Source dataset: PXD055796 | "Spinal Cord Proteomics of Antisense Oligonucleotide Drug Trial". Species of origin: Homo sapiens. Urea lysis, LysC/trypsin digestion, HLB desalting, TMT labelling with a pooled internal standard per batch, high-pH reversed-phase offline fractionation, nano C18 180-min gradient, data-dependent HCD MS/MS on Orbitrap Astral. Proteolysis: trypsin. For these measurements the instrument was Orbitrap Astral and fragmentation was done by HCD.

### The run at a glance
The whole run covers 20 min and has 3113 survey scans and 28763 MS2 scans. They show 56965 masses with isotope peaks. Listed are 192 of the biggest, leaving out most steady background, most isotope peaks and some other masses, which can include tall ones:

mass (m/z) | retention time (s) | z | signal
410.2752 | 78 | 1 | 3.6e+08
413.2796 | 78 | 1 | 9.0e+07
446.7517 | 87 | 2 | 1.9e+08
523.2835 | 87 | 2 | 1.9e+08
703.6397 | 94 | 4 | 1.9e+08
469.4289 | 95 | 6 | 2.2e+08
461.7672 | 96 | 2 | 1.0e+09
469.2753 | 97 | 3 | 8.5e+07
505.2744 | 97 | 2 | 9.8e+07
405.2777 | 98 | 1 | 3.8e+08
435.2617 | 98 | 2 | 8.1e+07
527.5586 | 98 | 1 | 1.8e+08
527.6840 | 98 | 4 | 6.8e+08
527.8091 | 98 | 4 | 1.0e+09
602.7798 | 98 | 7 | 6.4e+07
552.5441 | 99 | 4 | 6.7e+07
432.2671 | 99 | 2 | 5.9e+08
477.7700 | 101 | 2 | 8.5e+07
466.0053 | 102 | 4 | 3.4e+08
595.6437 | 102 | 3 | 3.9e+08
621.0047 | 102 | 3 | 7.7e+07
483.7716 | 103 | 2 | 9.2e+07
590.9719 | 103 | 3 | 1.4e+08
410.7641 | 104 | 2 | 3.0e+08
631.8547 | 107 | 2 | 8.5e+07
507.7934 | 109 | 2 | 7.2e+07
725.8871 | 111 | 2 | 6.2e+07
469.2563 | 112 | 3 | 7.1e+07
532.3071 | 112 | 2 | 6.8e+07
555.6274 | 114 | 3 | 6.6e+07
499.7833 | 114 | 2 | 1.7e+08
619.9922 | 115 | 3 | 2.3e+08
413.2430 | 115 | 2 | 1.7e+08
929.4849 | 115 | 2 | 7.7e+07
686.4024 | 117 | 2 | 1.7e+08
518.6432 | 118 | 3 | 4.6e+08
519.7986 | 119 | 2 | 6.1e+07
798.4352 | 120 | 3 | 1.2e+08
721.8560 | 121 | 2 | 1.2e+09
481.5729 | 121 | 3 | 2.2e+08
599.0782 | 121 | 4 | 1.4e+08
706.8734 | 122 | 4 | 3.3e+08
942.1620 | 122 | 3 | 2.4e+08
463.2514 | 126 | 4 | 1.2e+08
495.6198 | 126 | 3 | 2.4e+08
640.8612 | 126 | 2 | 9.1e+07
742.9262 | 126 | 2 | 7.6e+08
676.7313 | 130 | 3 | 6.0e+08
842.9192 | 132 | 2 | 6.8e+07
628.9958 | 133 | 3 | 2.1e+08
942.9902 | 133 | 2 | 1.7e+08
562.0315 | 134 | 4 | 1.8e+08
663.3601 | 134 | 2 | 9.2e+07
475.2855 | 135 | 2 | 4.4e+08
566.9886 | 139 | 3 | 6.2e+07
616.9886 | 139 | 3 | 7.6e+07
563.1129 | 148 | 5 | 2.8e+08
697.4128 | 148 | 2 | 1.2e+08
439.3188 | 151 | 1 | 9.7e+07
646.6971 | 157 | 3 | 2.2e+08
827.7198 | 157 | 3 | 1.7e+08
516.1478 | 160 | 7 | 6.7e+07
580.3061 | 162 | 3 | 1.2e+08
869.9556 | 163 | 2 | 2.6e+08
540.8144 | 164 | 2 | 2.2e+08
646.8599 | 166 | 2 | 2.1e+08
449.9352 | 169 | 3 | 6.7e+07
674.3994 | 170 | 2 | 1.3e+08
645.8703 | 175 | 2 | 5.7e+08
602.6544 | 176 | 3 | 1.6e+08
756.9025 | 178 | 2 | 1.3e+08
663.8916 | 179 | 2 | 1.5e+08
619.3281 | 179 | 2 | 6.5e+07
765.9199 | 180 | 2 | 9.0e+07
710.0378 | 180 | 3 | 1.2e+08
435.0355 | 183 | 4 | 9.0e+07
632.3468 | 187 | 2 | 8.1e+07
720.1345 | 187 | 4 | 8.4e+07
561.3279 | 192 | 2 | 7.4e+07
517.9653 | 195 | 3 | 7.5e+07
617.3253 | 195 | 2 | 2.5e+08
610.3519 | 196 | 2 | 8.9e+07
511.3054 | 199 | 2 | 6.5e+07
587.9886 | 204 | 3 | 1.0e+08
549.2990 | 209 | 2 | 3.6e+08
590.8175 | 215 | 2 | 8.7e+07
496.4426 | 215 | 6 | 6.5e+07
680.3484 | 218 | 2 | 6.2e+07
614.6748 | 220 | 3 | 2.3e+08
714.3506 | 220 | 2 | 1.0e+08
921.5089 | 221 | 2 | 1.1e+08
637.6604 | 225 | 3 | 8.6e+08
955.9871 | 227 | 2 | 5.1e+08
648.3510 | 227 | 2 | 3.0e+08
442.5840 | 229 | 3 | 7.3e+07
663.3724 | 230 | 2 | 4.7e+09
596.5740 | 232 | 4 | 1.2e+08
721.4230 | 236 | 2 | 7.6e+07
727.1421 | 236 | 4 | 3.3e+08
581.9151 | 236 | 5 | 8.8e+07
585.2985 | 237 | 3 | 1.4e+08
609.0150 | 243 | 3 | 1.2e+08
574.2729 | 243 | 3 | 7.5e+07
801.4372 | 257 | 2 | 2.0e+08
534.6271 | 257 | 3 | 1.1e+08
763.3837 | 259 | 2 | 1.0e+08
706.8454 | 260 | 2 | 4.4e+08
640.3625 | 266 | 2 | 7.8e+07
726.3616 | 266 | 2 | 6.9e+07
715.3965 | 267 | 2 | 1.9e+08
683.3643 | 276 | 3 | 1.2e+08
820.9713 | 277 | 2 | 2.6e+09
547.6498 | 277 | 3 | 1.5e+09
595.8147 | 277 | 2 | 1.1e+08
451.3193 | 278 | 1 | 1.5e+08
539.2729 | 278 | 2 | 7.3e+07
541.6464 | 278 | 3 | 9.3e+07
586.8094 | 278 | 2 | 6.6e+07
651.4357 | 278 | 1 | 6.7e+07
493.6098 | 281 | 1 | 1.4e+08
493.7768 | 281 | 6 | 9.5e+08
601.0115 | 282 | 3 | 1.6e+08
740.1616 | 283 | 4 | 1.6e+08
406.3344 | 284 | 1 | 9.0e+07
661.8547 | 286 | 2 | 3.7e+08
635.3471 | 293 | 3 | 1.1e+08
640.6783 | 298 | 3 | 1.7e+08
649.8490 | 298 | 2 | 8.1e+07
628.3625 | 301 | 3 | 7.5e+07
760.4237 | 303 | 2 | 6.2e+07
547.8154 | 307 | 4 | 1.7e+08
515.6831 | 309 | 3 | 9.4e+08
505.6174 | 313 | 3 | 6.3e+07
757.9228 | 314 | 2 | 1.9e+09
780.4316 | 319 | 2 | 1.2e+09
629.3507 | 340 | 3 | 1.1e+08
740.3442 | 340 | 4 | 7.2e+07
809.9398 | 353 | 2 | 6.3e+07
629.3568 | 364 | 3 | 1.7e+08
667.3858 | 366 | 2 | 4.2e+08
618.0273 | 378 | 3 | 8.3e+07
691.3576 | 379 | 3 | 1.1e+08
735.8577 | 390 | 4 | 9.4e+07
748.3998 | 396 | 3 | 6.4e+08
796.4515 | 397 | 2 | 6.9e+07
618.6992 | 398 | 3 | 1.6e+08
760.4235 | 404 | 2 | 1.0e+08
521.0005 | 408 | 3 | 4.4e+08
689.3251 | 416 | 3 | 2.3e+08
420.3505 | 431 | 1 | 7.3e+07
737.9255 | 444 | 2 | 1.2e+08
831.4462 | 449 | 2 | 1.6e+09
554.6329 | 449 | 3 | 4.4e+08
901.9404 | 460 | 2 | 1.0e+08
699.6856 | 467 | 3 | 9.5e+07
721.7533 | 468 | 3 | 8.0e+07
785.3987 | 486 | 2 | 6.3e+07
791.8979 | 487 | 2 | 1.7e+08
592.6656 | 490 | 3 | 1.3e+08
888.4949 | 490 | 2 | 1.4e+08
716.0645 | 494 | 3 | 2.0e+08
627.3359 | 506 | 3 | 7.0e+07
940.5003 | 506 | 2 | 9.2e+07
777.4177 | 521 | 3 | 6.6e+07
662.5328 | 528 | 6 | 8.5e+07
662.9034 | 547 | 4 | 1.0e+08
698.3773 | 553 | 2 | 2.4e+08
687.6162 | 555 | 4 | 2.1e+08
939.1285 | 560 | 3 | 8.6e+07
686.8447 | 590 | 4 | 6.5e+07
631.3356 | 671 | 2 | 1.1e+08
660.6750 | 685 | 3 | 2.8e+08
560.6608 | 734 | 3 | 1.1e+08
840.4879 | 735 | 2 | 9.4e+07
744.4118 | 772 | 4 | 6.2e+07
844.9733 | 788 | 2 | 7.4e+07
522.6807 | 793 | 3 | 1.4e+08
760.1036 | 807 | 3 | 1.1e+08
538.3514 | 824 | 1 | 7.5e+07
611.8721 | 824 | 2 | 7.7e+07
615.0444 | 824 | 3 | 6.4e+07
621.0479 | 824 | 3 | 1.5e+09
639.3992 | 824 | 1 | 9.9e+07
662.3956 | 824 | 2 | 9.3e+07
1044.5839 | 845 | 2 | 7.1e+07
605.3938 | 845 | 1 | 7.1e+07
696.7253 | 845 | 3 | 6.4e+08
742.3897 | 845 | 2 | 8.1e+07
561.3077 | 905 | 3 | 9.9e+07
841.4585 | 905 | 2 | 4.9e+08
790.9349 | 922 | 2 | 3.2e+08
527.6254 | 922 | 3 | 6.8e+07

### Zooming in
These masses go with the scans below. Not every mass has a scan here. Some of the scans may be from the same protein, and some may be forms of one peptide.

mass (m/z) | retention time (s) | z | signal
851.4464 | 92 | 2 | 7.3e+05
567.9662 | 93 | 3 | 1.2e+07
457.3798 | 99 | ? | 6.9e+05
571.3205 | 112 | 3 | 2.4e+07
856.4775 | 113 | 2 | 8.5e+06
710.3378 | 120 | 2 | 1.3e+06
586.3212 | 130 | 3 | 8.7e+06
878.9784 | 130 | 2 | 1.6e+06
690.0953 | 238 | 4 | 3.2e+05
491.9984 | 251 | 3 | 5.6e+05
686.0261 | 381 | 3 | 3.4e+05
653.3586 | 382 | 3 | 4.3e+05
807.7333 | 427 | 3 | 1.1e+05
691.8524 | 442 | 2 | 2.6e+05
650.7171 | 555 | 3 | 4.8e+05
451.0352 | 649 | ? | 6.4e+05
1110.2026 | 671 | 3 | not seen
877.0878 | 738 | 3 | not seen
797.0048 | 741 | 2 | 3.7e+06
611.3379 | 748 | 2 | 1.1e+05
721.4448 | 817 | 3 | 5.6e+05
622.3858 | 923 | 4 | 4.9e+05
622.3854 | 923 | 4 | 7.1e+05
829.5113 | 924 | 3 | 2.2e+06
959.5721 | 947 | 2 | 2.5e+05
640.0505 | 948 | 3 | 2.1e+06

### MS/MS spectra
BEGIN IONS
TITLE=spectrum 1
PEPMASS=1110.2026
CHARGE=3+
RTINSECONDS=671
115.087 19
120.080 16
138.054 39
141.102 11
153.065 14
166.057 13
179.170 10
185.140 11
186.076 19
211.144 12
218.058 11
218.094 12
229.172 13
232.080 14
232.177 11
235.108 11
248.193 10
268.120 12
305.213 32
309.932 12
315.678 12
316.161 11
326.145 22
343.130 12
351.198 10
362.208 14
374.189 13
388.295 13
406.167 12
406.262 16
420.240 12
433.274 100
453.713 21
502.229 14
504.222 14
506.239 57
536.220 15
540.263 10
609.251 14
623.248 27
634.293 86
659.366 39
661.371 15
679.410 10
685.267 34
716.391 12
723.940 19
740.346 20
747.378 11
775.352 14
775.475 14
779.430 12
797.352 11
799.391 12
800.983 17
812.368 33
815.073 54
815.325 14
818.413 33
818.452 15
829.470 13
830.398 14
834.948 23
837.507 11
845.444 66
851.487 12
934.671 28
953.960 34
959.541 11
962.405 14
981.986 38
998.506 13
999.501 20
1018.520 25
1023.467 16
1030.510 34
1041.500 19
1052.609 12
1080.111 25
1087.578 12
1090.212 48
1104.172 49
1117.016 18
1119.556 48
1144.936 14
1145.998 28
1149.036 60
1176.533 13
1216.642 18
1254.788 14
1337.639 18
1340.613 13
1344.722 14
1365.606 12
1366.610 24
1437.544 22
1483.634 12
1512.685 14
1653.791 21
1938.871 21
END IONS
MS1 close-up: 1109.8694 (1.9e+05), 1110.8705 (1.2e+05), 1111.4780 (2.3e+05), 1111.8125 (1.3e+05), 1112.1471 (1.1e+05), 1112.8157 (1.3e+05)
Peptide call: [+304.2071]-QPEWLEEQQ[+0.9840]GRQFC[+57.0215]STQAALQAMER via the M+2 peak, probability 30%; or [+304.2071]-QPEWLEEQ[+0.9840]QGRQFC[+57.0215]STQAALQAMER via the M+2 peak, probability 25%; or [+304.2071]-QPEWLEEQQGRQ[+0.9840]FC[+57.0215]STQAALQAMER via the M+2 peak, probability 25%; or [+304.2071]-QPEWLEEQQGRQFC[+57.0215]STQ[+0.9840]AALQAMER via the M+2 peak, probability 5%; or another sequence or form, probability 15%
Identified fragments for the leading candidate:
506.239: y4+
634.293: y5+
747.378: y6+
374.189: y6++
818.413: y7+
1365.606: y12+
1512.685: y13+
433.274: b1+
659.366: b3+
845.444: b4+
1087.578: b6+
999.501: y9-H2O+
812.368: y14-NH3++
1176.533: y20-NH3++
120.080: imm F
305.213: intact tag
1366.610: y12+ isotope

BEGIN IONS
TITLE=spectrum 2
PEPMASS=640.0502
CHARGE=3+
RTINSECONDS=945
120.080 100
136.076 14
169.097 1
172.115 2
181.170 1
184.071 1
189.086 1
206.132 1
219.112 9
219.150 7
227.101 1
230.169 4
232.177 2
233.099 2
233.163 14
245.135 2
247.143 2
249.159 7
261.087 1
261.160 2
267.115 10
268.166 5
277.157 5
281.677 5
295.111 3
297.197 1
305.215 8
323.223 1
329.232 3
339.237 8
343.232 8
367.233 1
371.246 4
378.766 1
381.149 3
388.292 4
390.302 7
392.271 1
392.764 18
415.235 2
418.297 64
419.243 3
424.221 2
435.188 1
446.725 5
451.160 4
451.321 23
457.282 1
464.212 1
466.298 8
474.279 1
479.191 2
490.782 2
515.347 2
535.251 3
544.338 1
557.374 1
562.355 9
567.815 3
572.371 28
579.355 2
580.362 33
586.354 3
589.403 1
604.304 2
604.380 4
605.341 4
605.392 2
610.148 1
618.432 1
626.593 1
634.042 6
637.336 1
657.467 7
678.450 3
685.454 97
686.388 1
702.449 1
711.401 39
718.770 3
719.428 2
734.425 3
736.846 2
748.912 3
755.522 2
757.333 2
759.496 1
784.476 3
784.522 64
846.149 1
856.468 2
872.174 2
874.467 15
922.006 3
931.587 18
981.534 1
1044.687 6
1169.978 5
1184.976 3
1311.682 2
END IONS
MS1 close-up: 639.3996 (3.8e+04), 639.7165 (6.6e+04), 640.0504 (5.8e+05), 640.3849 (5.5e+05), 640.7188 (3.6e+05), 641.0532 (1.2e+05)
Peptide call: [+304.2071]-LPGLVFLYMEK[+304.2071], probability 99%
Identified fragments:
451.321: y1+
580.362: y2+
711.401: y3+
874.467: y4+
567.815: y6++
418.297: b1+
515.347: b2+
572.371: b3+
685.454: b4+
784.522: b5+
931.587: b6+
1044.687: b7+
562.355: y2-H2O+
281.677: y2-H2O++
856.468: y4-H2O+
390.302: a1+
634.042: prec-H2O+++
219.150: internal VF-CO
233.163: internal FL-CO
247.143: internal VF
261.087: internal ME
261.160: internal FL
267.115: internal YM-CO
268.166: internal PGL
295.111: internal YM
367.233: internal PGLV
424.221: internal FLY
120.080: imm F
136.076: imm Y
305.215: intact tag

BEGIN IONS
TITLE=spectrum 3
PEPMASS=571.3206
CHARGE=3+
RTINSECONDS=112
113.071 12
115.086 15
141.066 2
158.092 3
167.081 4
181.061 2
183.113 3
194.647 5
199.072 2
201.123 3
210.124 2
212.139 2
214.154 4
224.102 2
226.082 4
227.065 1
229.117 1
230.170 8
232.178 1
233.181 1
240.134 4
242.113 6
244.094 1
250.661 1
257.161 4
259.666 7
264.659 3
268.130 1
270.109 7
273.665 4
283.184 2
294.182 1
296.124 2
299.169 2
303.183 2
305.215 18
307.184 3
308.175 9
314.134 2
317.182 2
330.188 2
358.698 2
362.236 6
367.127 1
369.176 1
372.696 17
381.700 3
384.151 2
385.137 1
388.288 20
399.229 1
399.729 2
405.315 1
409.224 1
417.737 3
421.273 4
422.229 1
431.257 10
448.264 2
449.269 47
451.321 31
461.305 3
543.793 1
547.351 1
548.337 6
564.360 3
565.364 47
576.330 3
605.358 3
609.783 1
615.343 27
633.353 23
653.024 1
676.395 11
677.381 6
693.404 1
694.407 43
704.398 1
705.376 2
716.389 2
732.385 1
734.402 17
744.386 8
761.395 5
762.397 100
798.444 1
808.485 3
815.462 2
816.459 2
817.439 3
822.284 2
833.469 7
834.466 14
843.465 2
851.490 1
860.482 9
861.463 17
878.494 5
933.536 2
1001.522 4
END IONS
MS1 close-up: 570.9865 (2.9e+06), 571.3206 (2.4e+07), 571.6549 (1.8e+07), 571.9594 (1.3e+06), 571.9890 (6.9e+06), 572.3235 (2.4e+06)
Peptide call: [+304.2071]-GPEQTSGQTAK[+304.2071], probability 90%
Identified fragments:
451.321: y1+
808.485: y5+
448.264: y6++
362.236: b1+
716.389: b4+
817.439: b5+
878.494: y6-NH3+
305.215: intact tag

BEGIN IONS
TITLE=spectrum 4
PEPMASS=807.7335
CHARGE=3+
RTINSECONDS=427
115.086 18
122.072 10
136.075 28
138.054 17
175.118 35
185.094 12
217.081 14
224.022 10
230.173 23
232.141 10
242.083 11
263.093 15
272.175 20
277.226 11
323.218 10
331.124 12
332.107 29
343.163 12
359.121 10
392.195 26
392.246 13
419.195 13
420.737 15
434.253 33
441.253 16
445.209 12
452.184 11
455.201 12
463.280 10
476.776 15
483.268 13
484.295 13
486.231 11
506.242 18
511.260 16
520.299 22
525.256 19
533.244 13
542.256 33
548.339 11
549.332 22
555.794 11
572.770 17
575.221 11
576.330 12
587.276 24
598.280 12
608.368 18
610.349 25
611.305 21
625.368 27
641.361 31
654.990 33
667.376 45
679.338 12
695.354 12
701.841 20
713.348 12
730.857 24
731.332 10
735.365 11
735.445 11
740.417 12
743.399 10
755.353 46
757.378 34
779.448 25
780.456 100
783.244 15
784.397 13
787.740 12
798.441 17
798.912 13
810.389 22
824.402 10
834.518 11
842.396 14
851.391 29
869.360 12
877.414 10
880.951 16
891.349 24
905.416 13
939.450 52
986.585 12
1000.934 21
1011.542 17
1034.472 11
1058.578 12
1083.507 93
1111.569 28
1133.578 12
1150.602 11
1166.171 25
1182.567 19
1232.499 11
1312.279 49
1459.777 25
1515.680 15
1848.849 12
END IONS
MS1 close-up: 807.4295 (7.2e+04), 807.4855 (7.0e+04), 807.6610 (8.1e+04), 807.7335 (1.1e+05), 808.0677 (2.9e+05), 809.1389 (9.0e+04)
Peptide call: [+304.2071]-SAFGLTDDQVSGPPSAPAEDR, probability 99%
Identified fragments:
175.118: y1+
419.195: y3+
587.276: y5+
842.396: y8+
939.450: y9+
1083.507: y11+
542.256: y11++
1182.567: y12+
392.246: b1+
463.280: b2+
610.349: b3+
667.376: b4+
780.456: b5+
1111.569: b8+
533.244: y11-H2O++
332.107: internal TDD
343.163: internal DQV
359.121: internal DDQ

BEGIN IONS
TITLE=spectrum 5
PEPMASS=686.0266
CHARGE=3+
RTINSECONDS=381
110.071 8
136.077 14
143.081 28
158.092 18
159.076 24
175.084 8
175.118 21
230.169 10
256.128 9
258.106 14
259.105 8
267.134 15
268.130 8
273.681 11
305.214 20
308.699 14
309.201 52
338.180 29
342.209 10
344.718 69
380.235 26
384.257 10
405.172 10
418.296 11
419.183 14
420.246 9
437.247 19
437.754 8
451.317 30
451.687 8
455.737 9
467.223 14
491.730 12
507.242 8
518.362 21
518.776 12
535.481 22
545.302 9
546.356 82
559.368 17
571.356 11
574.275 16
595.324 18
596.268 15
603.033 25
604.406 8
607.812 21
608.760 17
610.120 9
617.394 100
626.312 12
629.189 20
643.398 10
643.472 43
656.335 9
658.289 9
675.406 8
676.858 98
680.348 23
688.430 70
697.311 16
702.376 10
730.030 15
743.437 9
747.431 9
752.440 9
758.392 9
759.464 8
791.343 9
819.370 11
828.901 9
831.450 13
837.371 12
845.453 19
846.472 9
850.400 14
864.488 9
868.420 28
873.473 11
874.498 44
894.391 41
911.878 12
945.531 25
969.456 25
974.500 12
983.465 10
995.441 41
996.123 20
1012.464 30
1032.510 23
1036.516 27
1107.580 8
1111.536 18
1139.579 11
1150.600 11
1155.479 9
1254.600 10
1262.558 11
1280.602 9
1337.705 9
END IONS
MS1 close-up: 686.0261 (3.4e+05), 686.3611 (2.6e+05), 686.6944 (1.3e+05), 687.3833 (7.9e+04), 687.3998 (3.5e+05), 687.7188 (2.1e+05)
Peptide call: [+304.2071]-LGAAAADAVTGR[+0.9840]TEEYR, probability 90%
Identified fragments:
175.118: y1+
338.180: y2+
467.223: y3+
596.268: y4+
697.311: y5+
1012.464: y8+
1111.536: y9+
418.296: b1+
546.356: b3+
617.394: b4+
688.430: b5+
759.464: b6+
874.498: b7+
945.531: b8+
158.092: y1-NH3+
837.371: y6-NH3+
419.183: y6-NH3++
894.391: y7-NH3+
995.441: y8-NH3+
518.362: a3+
680.348: prec-NH3+++
258.106: internal AAD
136.077: imm Y
305.214: intact tag

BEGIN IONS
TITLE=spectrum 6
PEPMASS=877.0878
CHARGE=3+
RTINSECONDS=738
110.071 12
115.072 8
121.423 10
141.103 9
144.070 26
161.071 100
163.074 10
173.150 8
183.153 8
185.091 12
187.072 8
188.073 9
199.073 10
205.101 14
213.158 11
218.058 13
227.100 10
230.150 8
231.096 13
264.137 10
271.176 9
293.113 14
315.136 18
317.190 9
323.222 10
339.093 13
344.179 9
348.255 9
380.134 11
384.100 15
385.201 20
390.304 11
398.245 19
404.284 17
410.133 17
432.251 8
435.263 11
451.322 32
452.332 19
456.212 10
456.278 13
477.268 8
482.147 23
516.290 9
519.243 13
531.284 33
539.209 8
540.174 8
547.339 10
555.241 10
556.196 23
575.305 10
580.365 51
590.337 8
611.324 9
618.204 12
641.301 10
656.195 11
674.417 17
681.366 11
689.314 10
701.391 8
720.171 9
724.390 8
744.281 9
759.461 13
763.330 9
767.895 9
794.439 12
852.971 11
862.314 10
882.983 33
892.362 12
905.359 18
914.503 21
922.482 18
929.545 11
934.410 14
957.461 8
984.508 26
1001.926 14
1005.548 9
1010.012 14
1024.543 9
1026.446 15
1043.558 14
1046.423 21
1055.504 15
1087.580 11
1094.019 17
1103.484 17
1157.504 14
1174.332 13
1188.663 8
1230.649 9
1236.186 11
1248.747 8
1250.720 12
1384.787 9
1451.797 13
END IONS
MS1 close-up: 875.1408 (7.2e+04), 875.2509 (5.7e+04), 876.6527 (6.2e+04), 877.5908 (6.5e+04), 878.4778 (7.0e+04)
Peptide call: no confident match

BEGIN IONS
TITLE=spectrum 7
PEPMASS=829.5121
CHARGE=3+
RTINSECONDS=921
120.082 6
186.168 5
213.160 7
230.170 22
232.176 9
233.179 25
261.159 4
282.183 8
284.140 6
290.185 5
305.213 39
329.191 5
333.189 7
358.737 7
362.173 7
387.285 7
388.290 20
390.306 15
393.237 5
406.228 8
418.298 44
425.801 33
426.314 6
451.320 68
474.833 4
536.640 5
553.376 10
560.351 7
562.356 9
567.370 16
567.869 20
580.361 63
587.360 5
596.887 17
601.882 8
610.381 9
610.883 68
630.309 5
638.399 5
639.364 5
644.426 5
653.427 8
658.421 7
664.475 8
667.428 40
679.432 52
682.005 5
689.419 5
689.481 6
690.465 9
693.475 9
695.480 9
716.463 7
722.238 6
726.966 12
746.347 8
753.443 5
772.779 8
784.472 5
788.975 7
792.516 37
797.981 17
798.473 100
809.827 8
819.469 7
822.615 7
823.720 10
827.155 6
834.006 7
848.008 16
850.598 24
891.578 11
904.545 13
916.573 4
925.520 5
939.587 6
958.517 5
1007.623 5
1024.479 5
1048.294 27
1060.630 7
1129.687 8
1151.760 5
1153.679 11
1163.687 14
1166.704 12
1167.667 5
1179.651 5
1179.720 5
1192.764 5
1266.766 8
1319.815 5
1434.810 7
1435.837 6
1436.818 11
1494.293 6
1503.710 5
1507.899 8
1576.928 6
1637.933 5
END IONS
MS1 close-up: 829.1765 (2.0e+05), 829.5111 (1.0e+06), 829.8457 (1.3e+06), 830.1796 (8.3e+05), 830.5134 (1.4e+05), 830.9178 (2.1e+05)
Peptide call: [+304.2071]-LK[+304.2071]PWSLFDVLVEK[+304.2071], probability 99%
Identified fragments:
451.320: y1+
580.361: y2+
679.432: y3+
792.516: y4+
891.578: y5+
1153.679: y7+
1266.766: y8+
418.298: b1+
850.598: b2+
425.801: b2++
567.370: b4++
610.883: b5++
667.428: b6++
798.473: b8++
848.008: b9++
904.545: b10++
562.356: y2-H2O+
601.882: b5-H2O++
658.421: b6-H2O++
390.306: a1+
822.615: a2+
213.160: internal VL
261.159: internal LF
284.140: internal PW
362.173: internal FDV
746.347: internal PWSLFD
120.082: imm F
305.213: intact tag
567.869: b4++ isotope

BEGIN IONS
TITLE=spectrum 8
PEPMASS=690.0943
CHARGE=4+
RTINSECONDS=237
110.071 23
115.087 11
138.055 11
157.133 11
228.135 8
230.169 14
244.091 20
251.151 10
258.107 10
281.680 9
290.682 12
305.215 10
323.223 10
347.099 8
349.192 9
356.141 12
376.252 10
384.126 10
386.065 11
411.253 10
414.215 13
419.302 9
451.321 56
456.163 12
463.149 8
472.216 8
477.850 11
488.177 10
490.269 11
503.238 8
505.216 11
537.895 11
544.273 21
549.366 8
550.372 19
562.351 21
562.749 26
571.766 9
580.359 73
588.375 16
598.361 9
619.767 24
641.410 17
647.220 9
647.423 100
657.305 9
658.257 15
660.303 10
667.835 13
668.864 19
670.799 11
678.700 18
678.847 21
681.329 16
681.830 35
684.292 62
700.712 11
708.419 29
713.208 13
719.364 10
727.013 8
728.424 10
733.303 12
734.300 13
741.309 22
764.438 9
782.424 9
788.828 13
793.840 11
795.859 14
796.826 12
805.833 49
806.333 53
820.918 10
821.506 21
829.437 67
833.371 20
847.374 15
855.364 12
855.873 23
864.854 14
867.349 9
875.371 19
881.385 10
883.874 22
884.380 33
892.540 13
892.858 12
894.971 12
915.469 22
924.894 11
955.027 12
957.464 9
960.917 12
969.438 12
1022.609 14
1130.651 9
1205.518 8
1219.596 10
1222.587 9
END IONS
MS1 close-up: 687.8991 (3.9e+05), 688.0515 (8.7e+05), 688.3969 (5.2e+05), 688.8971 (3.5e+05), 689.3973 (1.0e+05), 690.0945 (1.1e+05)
Peptide call: HIDC[+57.0215]AHVYQNENEVGVAIQEK[+304.2071], probability 99%
Identified fragments:
451.321: y1+
580.359: y2+
290.682: y2++
708.419: y3+
821.506: y4+
411.253: y4++
892.540: y5+
251.151: b2+
734.300: b6+
833.371: b7+
562.749: b9++
619.767: b10++
684.292: b11++
741.309: b12++
805.833: b13++
855.364: b14++
883.874: b15++
562.351: y2-H2O+
281.680: y2-H2O++
796.826: b13-H2O++
875.371: b15-NH3++
924.894: b16-NH3++
228.135: internal GVA
347.099: internal DC[+57.0215]A
110.071: imm H
305.215: intact tag
806.333: b13++ isotope
855.873: b14++ isotope
884.380: b15++ isotope

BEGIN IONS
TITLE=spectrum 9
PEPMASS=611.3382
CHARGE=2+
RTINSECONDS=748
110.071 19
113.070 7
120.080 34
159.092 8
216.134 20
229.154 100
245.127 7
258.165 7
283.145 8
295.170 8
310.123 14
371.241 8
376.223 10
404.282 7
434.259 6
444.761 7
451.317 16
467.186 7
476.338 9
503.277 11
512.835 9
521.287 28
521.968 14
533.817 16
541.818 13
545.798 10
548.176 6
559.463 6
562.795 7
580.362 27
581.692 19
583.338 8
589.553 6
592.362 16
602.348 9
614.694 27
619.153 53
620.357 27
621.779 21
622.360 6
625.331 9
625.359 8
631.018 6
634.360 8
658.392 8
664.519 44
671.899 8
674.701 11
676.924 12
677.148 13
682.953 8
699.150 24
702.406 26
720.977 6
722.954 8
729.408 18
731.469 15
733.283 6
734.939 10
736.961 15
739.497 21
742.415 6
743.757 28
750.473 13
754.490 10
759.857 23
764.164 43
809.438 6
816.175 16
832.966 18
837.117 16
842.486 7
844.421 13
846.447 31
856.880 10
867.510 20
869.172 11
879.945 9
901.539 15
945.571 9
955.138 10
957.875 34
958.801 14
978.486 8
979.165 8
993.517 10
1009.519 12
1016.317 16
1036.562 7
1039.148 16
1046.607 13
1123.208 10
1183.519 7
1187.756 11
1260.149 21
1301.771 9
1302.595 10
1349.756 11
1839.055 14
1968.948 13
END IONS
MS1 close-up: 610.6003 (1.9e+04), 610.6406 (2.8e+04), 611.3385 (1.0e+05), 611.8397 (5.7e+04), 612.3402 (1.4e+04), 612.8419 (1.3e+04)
Peptide call: [+304.2071]-ESVPEFPL, probability 95%
Identified fragments:
229.154: y2+
376.223: y3+
434.259: b1+
521.287: b2+
620.357: b3+
846.447: b5+
993.517: b6+
503.277: b2-H2O+
602.348: b3-H2O+
592.362: a3+
120.080: imm F

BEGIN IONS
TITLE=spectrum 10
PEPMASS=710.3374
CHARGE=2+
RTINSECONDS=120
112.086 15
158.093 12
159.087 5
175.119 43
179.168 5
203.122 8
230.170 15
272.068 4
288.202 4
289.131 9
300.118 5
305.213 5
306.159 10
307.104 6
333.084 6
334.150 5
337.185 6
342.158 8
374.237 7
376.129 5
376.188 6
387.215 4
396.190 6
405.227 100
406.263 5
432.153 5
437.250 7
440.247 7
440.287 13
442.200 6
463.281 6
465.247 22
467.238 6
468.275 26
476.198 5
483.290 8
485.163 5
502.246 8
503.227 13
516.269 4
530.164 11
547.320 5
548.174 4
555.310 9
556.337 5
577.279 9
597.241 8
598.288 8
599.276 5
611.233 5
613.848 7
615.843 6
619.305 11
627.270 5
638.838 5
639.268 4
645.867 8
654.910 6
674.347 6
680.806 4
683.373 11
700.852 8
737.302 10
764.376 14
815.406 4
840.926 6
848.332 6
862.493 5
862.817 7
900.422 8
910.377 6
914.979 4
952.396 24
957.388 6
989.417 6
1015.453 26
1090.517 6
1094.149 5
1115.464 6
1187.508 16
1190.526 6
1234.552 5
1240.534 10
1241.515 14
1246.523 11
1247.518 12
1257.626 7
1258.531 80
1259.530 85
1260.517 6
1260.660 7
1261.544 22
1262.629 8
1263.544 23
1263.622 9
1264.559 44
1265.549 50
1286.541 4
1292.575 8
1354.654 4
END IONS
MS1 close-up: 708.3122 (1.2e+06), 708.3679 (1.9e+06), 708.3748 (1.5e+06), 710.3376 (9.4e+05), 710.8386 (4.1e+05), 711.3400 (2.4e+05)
Peptide call: [+304.2071]-YSQC[+57.0215]GDVMR, probability 99%
Identified fragments:
175.119: y1+
306.159: y2+
405.227: y3+
577.279: y5+
737.302: y6+
952.396: y8+
468.275: b1+
555.310: b2+
683.373: b3+
900.422: b5+
1015.453: b6+
158.093: y1-NH3+
289.131: y2-NH3+
387.215: y3-H2O+
502.246: y4-H2O+
503.227: y4-NH3+
848.332: y7-NH3+
440.287: a1+
333.084: internal C[+57.0215]GD
376.129: internal SQC[+57.0215]
432.153: internal C[+57.0215]GDV
112.086: imm R-NH3
305.213: intact tag

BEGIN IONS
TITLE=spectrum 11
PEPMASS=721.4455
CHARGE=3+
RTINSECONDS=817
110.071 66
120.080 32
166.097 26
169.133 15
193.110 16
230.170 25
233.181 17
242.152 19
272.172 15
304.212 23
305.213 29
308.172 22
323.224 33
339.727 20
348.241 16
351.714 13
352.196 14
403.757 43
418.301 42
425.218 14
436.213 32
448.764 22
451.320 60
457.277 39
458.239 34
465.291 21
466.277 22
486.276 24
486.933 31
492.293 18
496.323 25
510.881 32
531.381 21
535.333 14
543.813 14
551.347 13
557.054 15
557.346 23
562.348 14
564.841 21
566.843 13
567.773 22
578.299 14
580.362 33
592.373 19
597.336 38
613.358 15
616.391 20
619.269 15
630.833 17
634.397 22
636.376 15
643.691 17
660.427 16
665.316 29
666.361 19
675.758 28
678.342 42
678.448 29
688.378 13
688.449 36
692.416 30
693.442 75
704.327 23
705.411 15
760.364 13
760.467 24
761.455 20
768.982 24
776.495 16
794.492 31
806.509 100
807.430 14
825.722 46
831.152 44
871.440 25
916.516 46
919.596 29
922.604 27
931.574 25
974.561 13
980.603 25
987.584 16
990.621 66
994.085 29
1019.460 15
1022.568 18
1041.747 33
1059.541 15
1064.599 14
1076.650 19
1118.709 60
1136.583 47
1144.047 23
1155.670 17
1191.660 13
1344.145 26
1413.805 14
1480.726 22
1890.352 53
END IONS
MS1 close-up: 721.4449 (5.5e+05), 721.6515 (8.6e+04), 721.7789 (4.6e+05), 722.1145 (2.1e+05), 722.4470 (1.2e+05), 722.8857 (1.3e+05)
Peptide call: [+304.2071]-LLFQLAQLHTLEK[+304.2071], probability 99%
Identified fragments:
451.320: y1+
580.362: y2+
693.442: y3+
794.492: y4+
466.277: y5++
418.301: b1+
531.381: b2+
678.448: b3+
806.509: b4+
919.596: b5+
990.621: b6+
562.348: y2-H2O+
776.495: y4-H2O+
457.277: y5-H2O++
1155.670: y7-NH3+
613.358: y8-H2O++
352.196: internal LHT
110.071: imm H
120.080: imm F
305.213: intact tag

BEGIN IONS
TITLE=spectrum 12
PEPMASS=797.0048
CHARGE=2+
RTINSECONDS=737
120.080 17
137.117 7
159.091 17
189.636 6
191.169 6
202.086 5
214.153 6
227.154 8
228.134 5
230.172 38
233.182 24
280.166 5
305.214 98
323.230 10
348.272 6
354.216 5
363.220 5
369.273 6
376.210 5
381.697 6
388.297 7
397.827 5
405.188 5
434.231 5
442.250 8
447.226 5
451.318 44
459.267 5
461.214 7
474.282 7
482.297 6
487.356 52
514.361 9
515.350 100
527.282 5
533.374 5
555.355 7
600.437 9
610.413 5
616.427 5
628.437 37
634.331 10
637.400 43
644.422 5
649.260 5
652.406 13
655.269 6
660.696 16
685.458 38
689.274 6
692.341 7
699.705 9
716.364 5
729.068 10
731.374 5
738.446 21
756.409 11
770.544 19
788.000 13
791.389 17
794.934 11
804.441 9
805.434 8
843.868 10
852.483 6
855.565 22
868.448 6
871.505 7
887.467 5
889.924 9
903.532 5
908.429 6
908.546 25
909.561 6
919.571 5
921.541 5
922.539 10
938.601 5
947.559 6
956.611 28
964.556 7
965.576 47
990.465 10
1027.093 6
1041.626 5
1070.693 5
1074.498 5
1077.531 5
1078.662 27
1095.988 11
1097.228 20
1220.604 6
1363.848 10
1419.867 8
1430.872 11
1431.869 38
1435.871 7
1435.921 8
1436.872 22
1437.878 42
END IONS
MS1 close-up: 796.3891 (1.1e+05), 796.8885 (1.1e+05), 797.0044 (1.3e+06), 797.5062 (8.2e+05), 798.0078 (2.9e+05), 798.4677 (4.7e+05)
Peptide call: [+304.2071]-PLIGLGTWK[+304.2071], probability 60%; or [+304.2071]-PILGLGTWK[+304.2071], probability 35%
The sequence fits with Ile and with Leu.
Identified fragments for the leading candidate:
451.318: y1+
637.400: y2+
738.446: y3+
908.546: y5+
965.576: y6+
1078.662: y7+
515.350: b2+
628.437: b3+
685.458: b4+
855.565: b6+
956.611: b7+
947.559: y6-H2O+
474.282: y6-H2O++
938.601: b7-H2O+
487.356: a2+
600.437: a3+
788.000: prec-H2O++
228.134: internal GLG
159.091: imm W
305.214: intact tag

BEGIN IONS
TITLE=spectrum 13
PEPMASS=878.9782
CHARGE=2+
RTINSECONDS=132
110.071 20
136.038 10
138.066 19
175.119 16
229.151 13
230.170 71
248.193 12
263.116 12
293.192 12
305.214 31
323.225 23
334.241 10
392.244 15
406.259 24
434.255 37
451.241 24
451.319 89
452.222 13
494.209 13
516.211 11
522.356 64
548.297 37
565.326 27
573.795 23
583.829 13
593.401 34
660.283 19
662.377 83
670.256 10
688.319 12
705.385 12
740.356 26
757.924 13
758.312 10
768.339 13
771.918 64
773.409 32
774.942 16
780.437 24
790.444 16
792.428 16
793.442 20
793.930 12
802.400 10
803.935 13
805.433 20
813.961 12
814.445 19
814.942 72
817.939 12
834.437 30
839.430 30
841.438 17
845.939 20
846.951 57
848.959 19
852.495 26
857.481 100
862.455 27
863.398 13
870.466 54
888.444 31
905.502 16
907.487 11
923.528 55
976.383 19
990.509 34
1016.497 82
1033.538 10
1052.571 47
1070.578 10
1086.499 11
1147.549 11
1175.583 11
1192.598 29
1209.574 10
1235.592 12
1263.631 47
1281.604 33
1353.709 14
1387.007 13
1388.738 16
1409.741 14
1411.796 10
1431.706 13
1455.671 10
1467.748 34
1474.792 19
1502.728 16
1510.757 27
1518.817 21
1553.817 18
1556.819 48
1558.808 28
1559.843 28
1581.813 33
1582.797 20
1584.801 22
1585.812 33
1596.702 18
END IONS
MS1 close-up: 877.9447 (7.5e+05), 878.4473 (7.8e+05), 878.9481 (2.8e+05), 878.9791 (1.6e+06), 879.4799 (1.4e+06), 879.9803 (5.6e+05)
Peptide call: [+304.2071]-ENR[+0.9840]EAQMAAK[+304.2071], probability 90%
Identified fragments:
451.319: y1+
522.356: y2+
593.401: y3+
852.495: y5+
923.528: y6+
1052.571: y7+
434.255: b1+
548.297: b2+
705.385: b3+
834.437: b4+
1033.538: b6+
1235.592: b8+
888.444: b5-NH3+
1016.497: b6-NH3+
1147.549: b7-NH3+
406.259: a1+
870.466: prec-NH3++
305.214: intact tag

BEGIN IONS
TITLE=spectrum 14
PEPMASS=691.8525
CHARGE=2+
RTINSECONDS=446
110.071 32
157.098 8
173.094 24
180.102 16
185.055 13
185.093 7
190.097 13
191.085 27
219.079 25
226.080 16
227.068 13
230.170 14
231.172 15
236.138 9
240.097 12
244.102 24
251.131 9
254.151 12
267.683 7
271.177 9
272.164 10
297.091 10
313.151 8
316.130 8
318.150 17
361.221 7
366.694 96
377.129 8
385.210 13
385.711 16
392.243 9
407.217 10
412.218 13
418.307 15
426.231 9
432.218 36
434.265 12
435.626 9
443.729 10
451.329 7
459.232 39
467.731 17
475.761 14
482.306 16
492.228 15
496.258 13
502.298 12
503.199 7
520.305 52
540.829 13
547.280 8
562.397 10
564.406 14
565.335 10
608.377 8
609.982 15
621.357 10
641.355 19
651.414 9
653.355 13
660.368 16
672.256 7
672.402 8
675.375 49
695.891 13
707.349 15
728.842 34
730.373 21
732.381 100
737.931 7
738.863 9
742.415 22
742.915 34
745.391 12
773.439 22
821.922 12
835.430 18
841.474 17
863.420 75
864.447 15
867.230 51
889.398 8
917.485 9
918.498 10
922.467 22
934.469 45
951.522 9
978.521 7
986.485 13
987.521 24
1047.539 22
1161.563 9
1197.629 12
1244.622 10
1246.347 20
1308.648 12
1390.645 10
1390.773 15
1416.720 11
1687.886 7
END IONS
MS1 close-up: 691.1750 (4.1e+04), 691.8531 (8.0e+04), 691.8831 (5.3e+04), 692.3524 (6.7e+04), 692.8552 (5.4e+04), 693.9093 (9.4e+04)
Peptide call: [+304.2071]-SQPDMAIM[+15.9949]AV, probability 99%
Identified fragments:
392.243: b1+
520.305: b2+
732.381: b4+
863.420: b5+
934.469: b6+
1047.539: b7+
502.298: b2-H2O+
835.430: a5+

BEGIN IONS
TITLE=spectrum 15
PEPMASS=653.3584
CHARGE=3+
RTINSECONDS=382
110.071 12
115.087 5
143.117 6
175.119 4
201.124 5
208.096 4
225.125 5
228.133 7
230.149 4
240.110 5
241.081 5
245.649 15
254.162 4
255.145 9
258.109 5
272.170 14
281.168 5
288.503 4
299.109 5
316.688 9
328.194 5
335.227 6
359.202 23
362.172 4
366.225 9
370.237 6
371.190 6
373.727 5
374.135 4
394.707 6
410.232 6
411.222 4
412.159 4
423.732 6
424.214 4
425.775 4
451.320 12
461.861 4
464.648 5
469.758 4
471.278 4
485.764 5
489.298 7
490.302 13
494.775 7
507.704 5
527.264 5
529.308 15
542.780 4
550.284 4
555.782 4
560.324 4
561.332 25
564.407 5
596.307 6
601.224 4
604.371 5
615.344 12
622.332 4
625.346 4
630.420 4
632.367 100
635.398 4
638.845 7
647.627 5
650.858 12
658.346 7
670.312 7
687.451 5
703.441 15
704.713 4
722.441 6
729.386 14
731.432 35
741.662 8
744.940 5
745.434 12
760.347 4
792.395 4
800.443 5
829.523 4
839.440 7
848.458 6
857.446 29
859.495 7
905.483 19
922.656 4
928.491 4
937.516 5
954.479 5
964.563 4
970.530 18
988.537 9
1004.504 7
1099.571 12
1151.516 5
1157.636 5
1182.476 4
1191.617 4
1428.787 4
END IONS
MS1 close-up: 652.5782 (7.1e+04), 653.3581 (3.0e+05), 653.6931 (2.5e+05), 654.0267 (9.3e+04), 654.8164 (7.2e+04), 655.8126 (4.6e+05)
Peptide call: [+304.2071]-GQAAVQQ[+0.9840]LQAEGLSPR, probability 99%
Identified fragments:
175.119: y1+
272.170: y2+
359.202: y3+
529.308: y5+
658.346: y6+
729.386: y7+
857.446: y8+
970.530: y9+
485.764: y9++
1099.571: y10+
550.284: y10++
561.332: b3+
632.367: b4+
731.432: b5+
859.495: b6+
988.537: b7+
254.162: y2-H2O+
255.145: y2-NH3+
228.133: y4-NH3++
839.440: y8-H2O+
615.344: b4-NH3+
604.371: a4+
703.441: a5+
201.124: internal LS
258.109: internal QQ[+0.9840]
371.190: internal QQ[+0.9840]L

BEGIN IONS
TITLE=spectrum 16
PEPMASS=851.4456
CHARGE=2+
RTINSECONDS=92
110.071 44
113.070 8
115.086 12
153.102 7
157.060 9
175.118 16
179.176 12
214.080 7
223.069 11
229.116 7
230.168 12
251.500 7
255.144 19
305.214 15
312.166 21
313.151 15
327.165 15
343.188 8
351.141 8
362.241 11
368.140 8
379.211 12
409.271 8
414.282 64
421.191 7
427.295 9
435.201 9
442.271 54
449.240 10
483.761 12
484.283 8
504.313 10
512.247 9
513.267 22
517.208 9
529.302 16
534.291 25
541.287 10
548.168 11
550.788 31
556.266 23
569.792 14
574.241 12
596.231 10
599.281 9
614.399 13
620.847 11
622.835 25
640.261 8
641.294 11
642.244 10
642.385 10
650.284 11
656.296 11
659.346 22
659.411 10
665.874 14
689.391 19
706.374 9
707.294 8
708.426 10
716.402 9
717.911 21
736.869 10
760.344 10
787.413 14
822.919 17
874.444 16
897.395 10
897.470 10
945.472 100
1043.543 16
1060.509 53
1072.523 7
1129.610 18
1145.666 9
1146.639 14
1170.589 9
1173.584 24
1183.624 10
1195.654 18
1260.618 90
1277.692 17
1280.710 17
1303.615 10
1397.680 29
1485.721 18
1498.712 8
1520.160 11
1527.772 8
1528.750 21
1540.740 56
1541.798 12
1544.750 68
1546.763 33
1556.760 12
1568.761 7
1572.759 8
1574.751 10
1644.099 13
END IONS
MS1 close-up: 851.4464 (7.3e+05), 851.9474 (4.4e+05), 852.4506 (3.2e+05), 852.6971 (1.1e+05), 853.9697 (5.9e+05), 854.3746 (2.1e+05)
Peptide call: [+304.2071]-HSLDASQGTATGPR, probability 99%
Identified fragments:
175.118: y1+
659.346: y7+
787.413: y8+
874.444: y9+
945.472: y10+
1060.509: y11+
1173.584: y12+
1260.618: y13+
442.271: b1+
529.302: b2+
642.385: b3+
1043.543: b7+
550.788: b8++
1527.772: b13+
255.144: y2-NH3+
312.166: y3-NH3+
897.470: b6-H2O+
513.267: b7-H2O++
1183.624: b9-H2O+
414.282: a1+
614.399: a3+
327.165: internal ATGP
110.071: imm H
305.214: intact tag

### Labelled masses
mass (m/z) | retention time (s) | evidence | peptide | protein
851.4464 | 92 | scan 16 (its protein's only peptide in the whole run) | [+304.2071]-HSLDASQGTATGPR | PDHX (rests on one peptide)
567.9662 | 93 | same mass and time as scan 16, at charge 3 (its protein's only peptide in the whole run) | [+304.2071]-HSLDASQGTATGPR | PDHX (rests on one peptide)
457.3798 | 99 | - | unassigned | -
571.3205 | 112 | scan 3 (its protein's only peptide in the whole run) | [+304.2071]-GPEQTSGQTAK[+304.2071] | BOD1L1 (rests on one peptide)
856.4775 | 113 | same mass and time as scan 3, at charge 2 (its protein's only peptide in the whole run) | [+304.2071]-GPEQTSGQTAK[+304.2071] | BOD1L1 (rests on one peptide)
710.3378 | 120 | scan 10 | [+304.2071]-YSQC[+57.0215]GDVMR | MYL6B (or a close relative)
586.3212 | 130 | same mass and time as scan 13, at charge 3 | [+304.2071]-ENR[+0.9840]EAQMAAK[+304.2071] | STMN1
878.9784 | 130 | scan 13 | [+304.2071]-ENR[+0.9840]EAQMAAK[+304.2071] | STMN1
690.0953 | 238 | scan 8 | HIDC[+57.0215]AHVYQNENEVGVAIQEK[+304.2071] | AKR1B1
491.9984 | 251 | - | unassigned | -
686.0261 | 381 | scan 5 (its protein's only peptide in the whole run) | [+304.2071]-LGAAAADAVTGR[+0.9840]TEEYR | WNK1 (rests on one peptide)
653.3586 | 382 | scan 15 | [+304.2071]-GQAAVQQ[+0.9840]LQAEGLSPR | CBR1 (or a close relative)
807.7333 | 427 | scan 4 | [+304.2071]-SAFGLTDDQVSGPPSAPAEDR | TFG
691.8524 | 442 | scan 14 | [+304.2071]-SQPDMAIM[+15.9949]AV | AP1B1 (or a close relative)
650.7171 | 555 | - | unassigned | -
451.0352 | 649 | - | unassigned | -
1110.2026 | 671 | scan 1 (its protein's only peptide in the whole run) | [+304.2071]-QPEWLEEQQ[+0.9840]GRQFC[+57.0215]STQAALQAMER via the M+2 peak (uncertain) | NUMA1 (rests on one peptide)
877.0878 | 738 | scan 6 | unassigned | -
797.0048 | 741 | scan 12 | [+304.2071]-PLIGLGTWK[+304.2071] (I or L uncertain) | AKR1B1 (or a close relative)
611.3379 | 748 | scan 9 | [+304.2071]-ESVPEFPL | STMN1
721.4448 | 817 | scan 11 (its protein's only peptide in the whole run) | [+304.2071]-LLFQLAQLHTLEK[+304.2071] | MAU2 (rests on one peptide)
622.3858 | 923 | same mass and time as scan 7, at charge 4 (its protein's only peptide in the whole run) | [+304.2071]-LK[+304.2071]PWSLFDVLVEK[+304.2071] | SRPK2 (rests on one peptide)
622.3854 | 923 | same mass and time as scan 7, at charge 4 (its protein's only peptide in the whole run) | [+304.2071]-LK[+304.2071]PWSLFDVLVEK[+304.2071] | SRPK2 (rests on one peptide)
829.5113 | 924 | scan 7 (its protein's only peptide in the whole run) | [+304.2071]-LK[+304.2071]PWSLFDVLVEK[+304.2071] | SRPK2 (rests on one peptide)
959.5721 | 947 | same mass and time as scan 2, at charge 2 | [+304.2071]-LPGLVFLYMEK[+304.2071] | PRELP
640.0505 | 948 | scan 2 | [+304.2071]-LPGLVFLYMEK[+304.2071] | PRELP

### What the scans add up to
- Scans 8 and 12: 2 peptides of Aldo-keto reductase family 1 member B1 (AKR1B1, P15121). These scans cover residues 14-22 and 42-62 of its 316 residues. 1 of the peptides could also come from a close relative.
- Scans 9 and 13: 2 peptides of Stathmin (STMN1, P16949). These scans cover residues 30-37 and 110-119 of its 149 residues.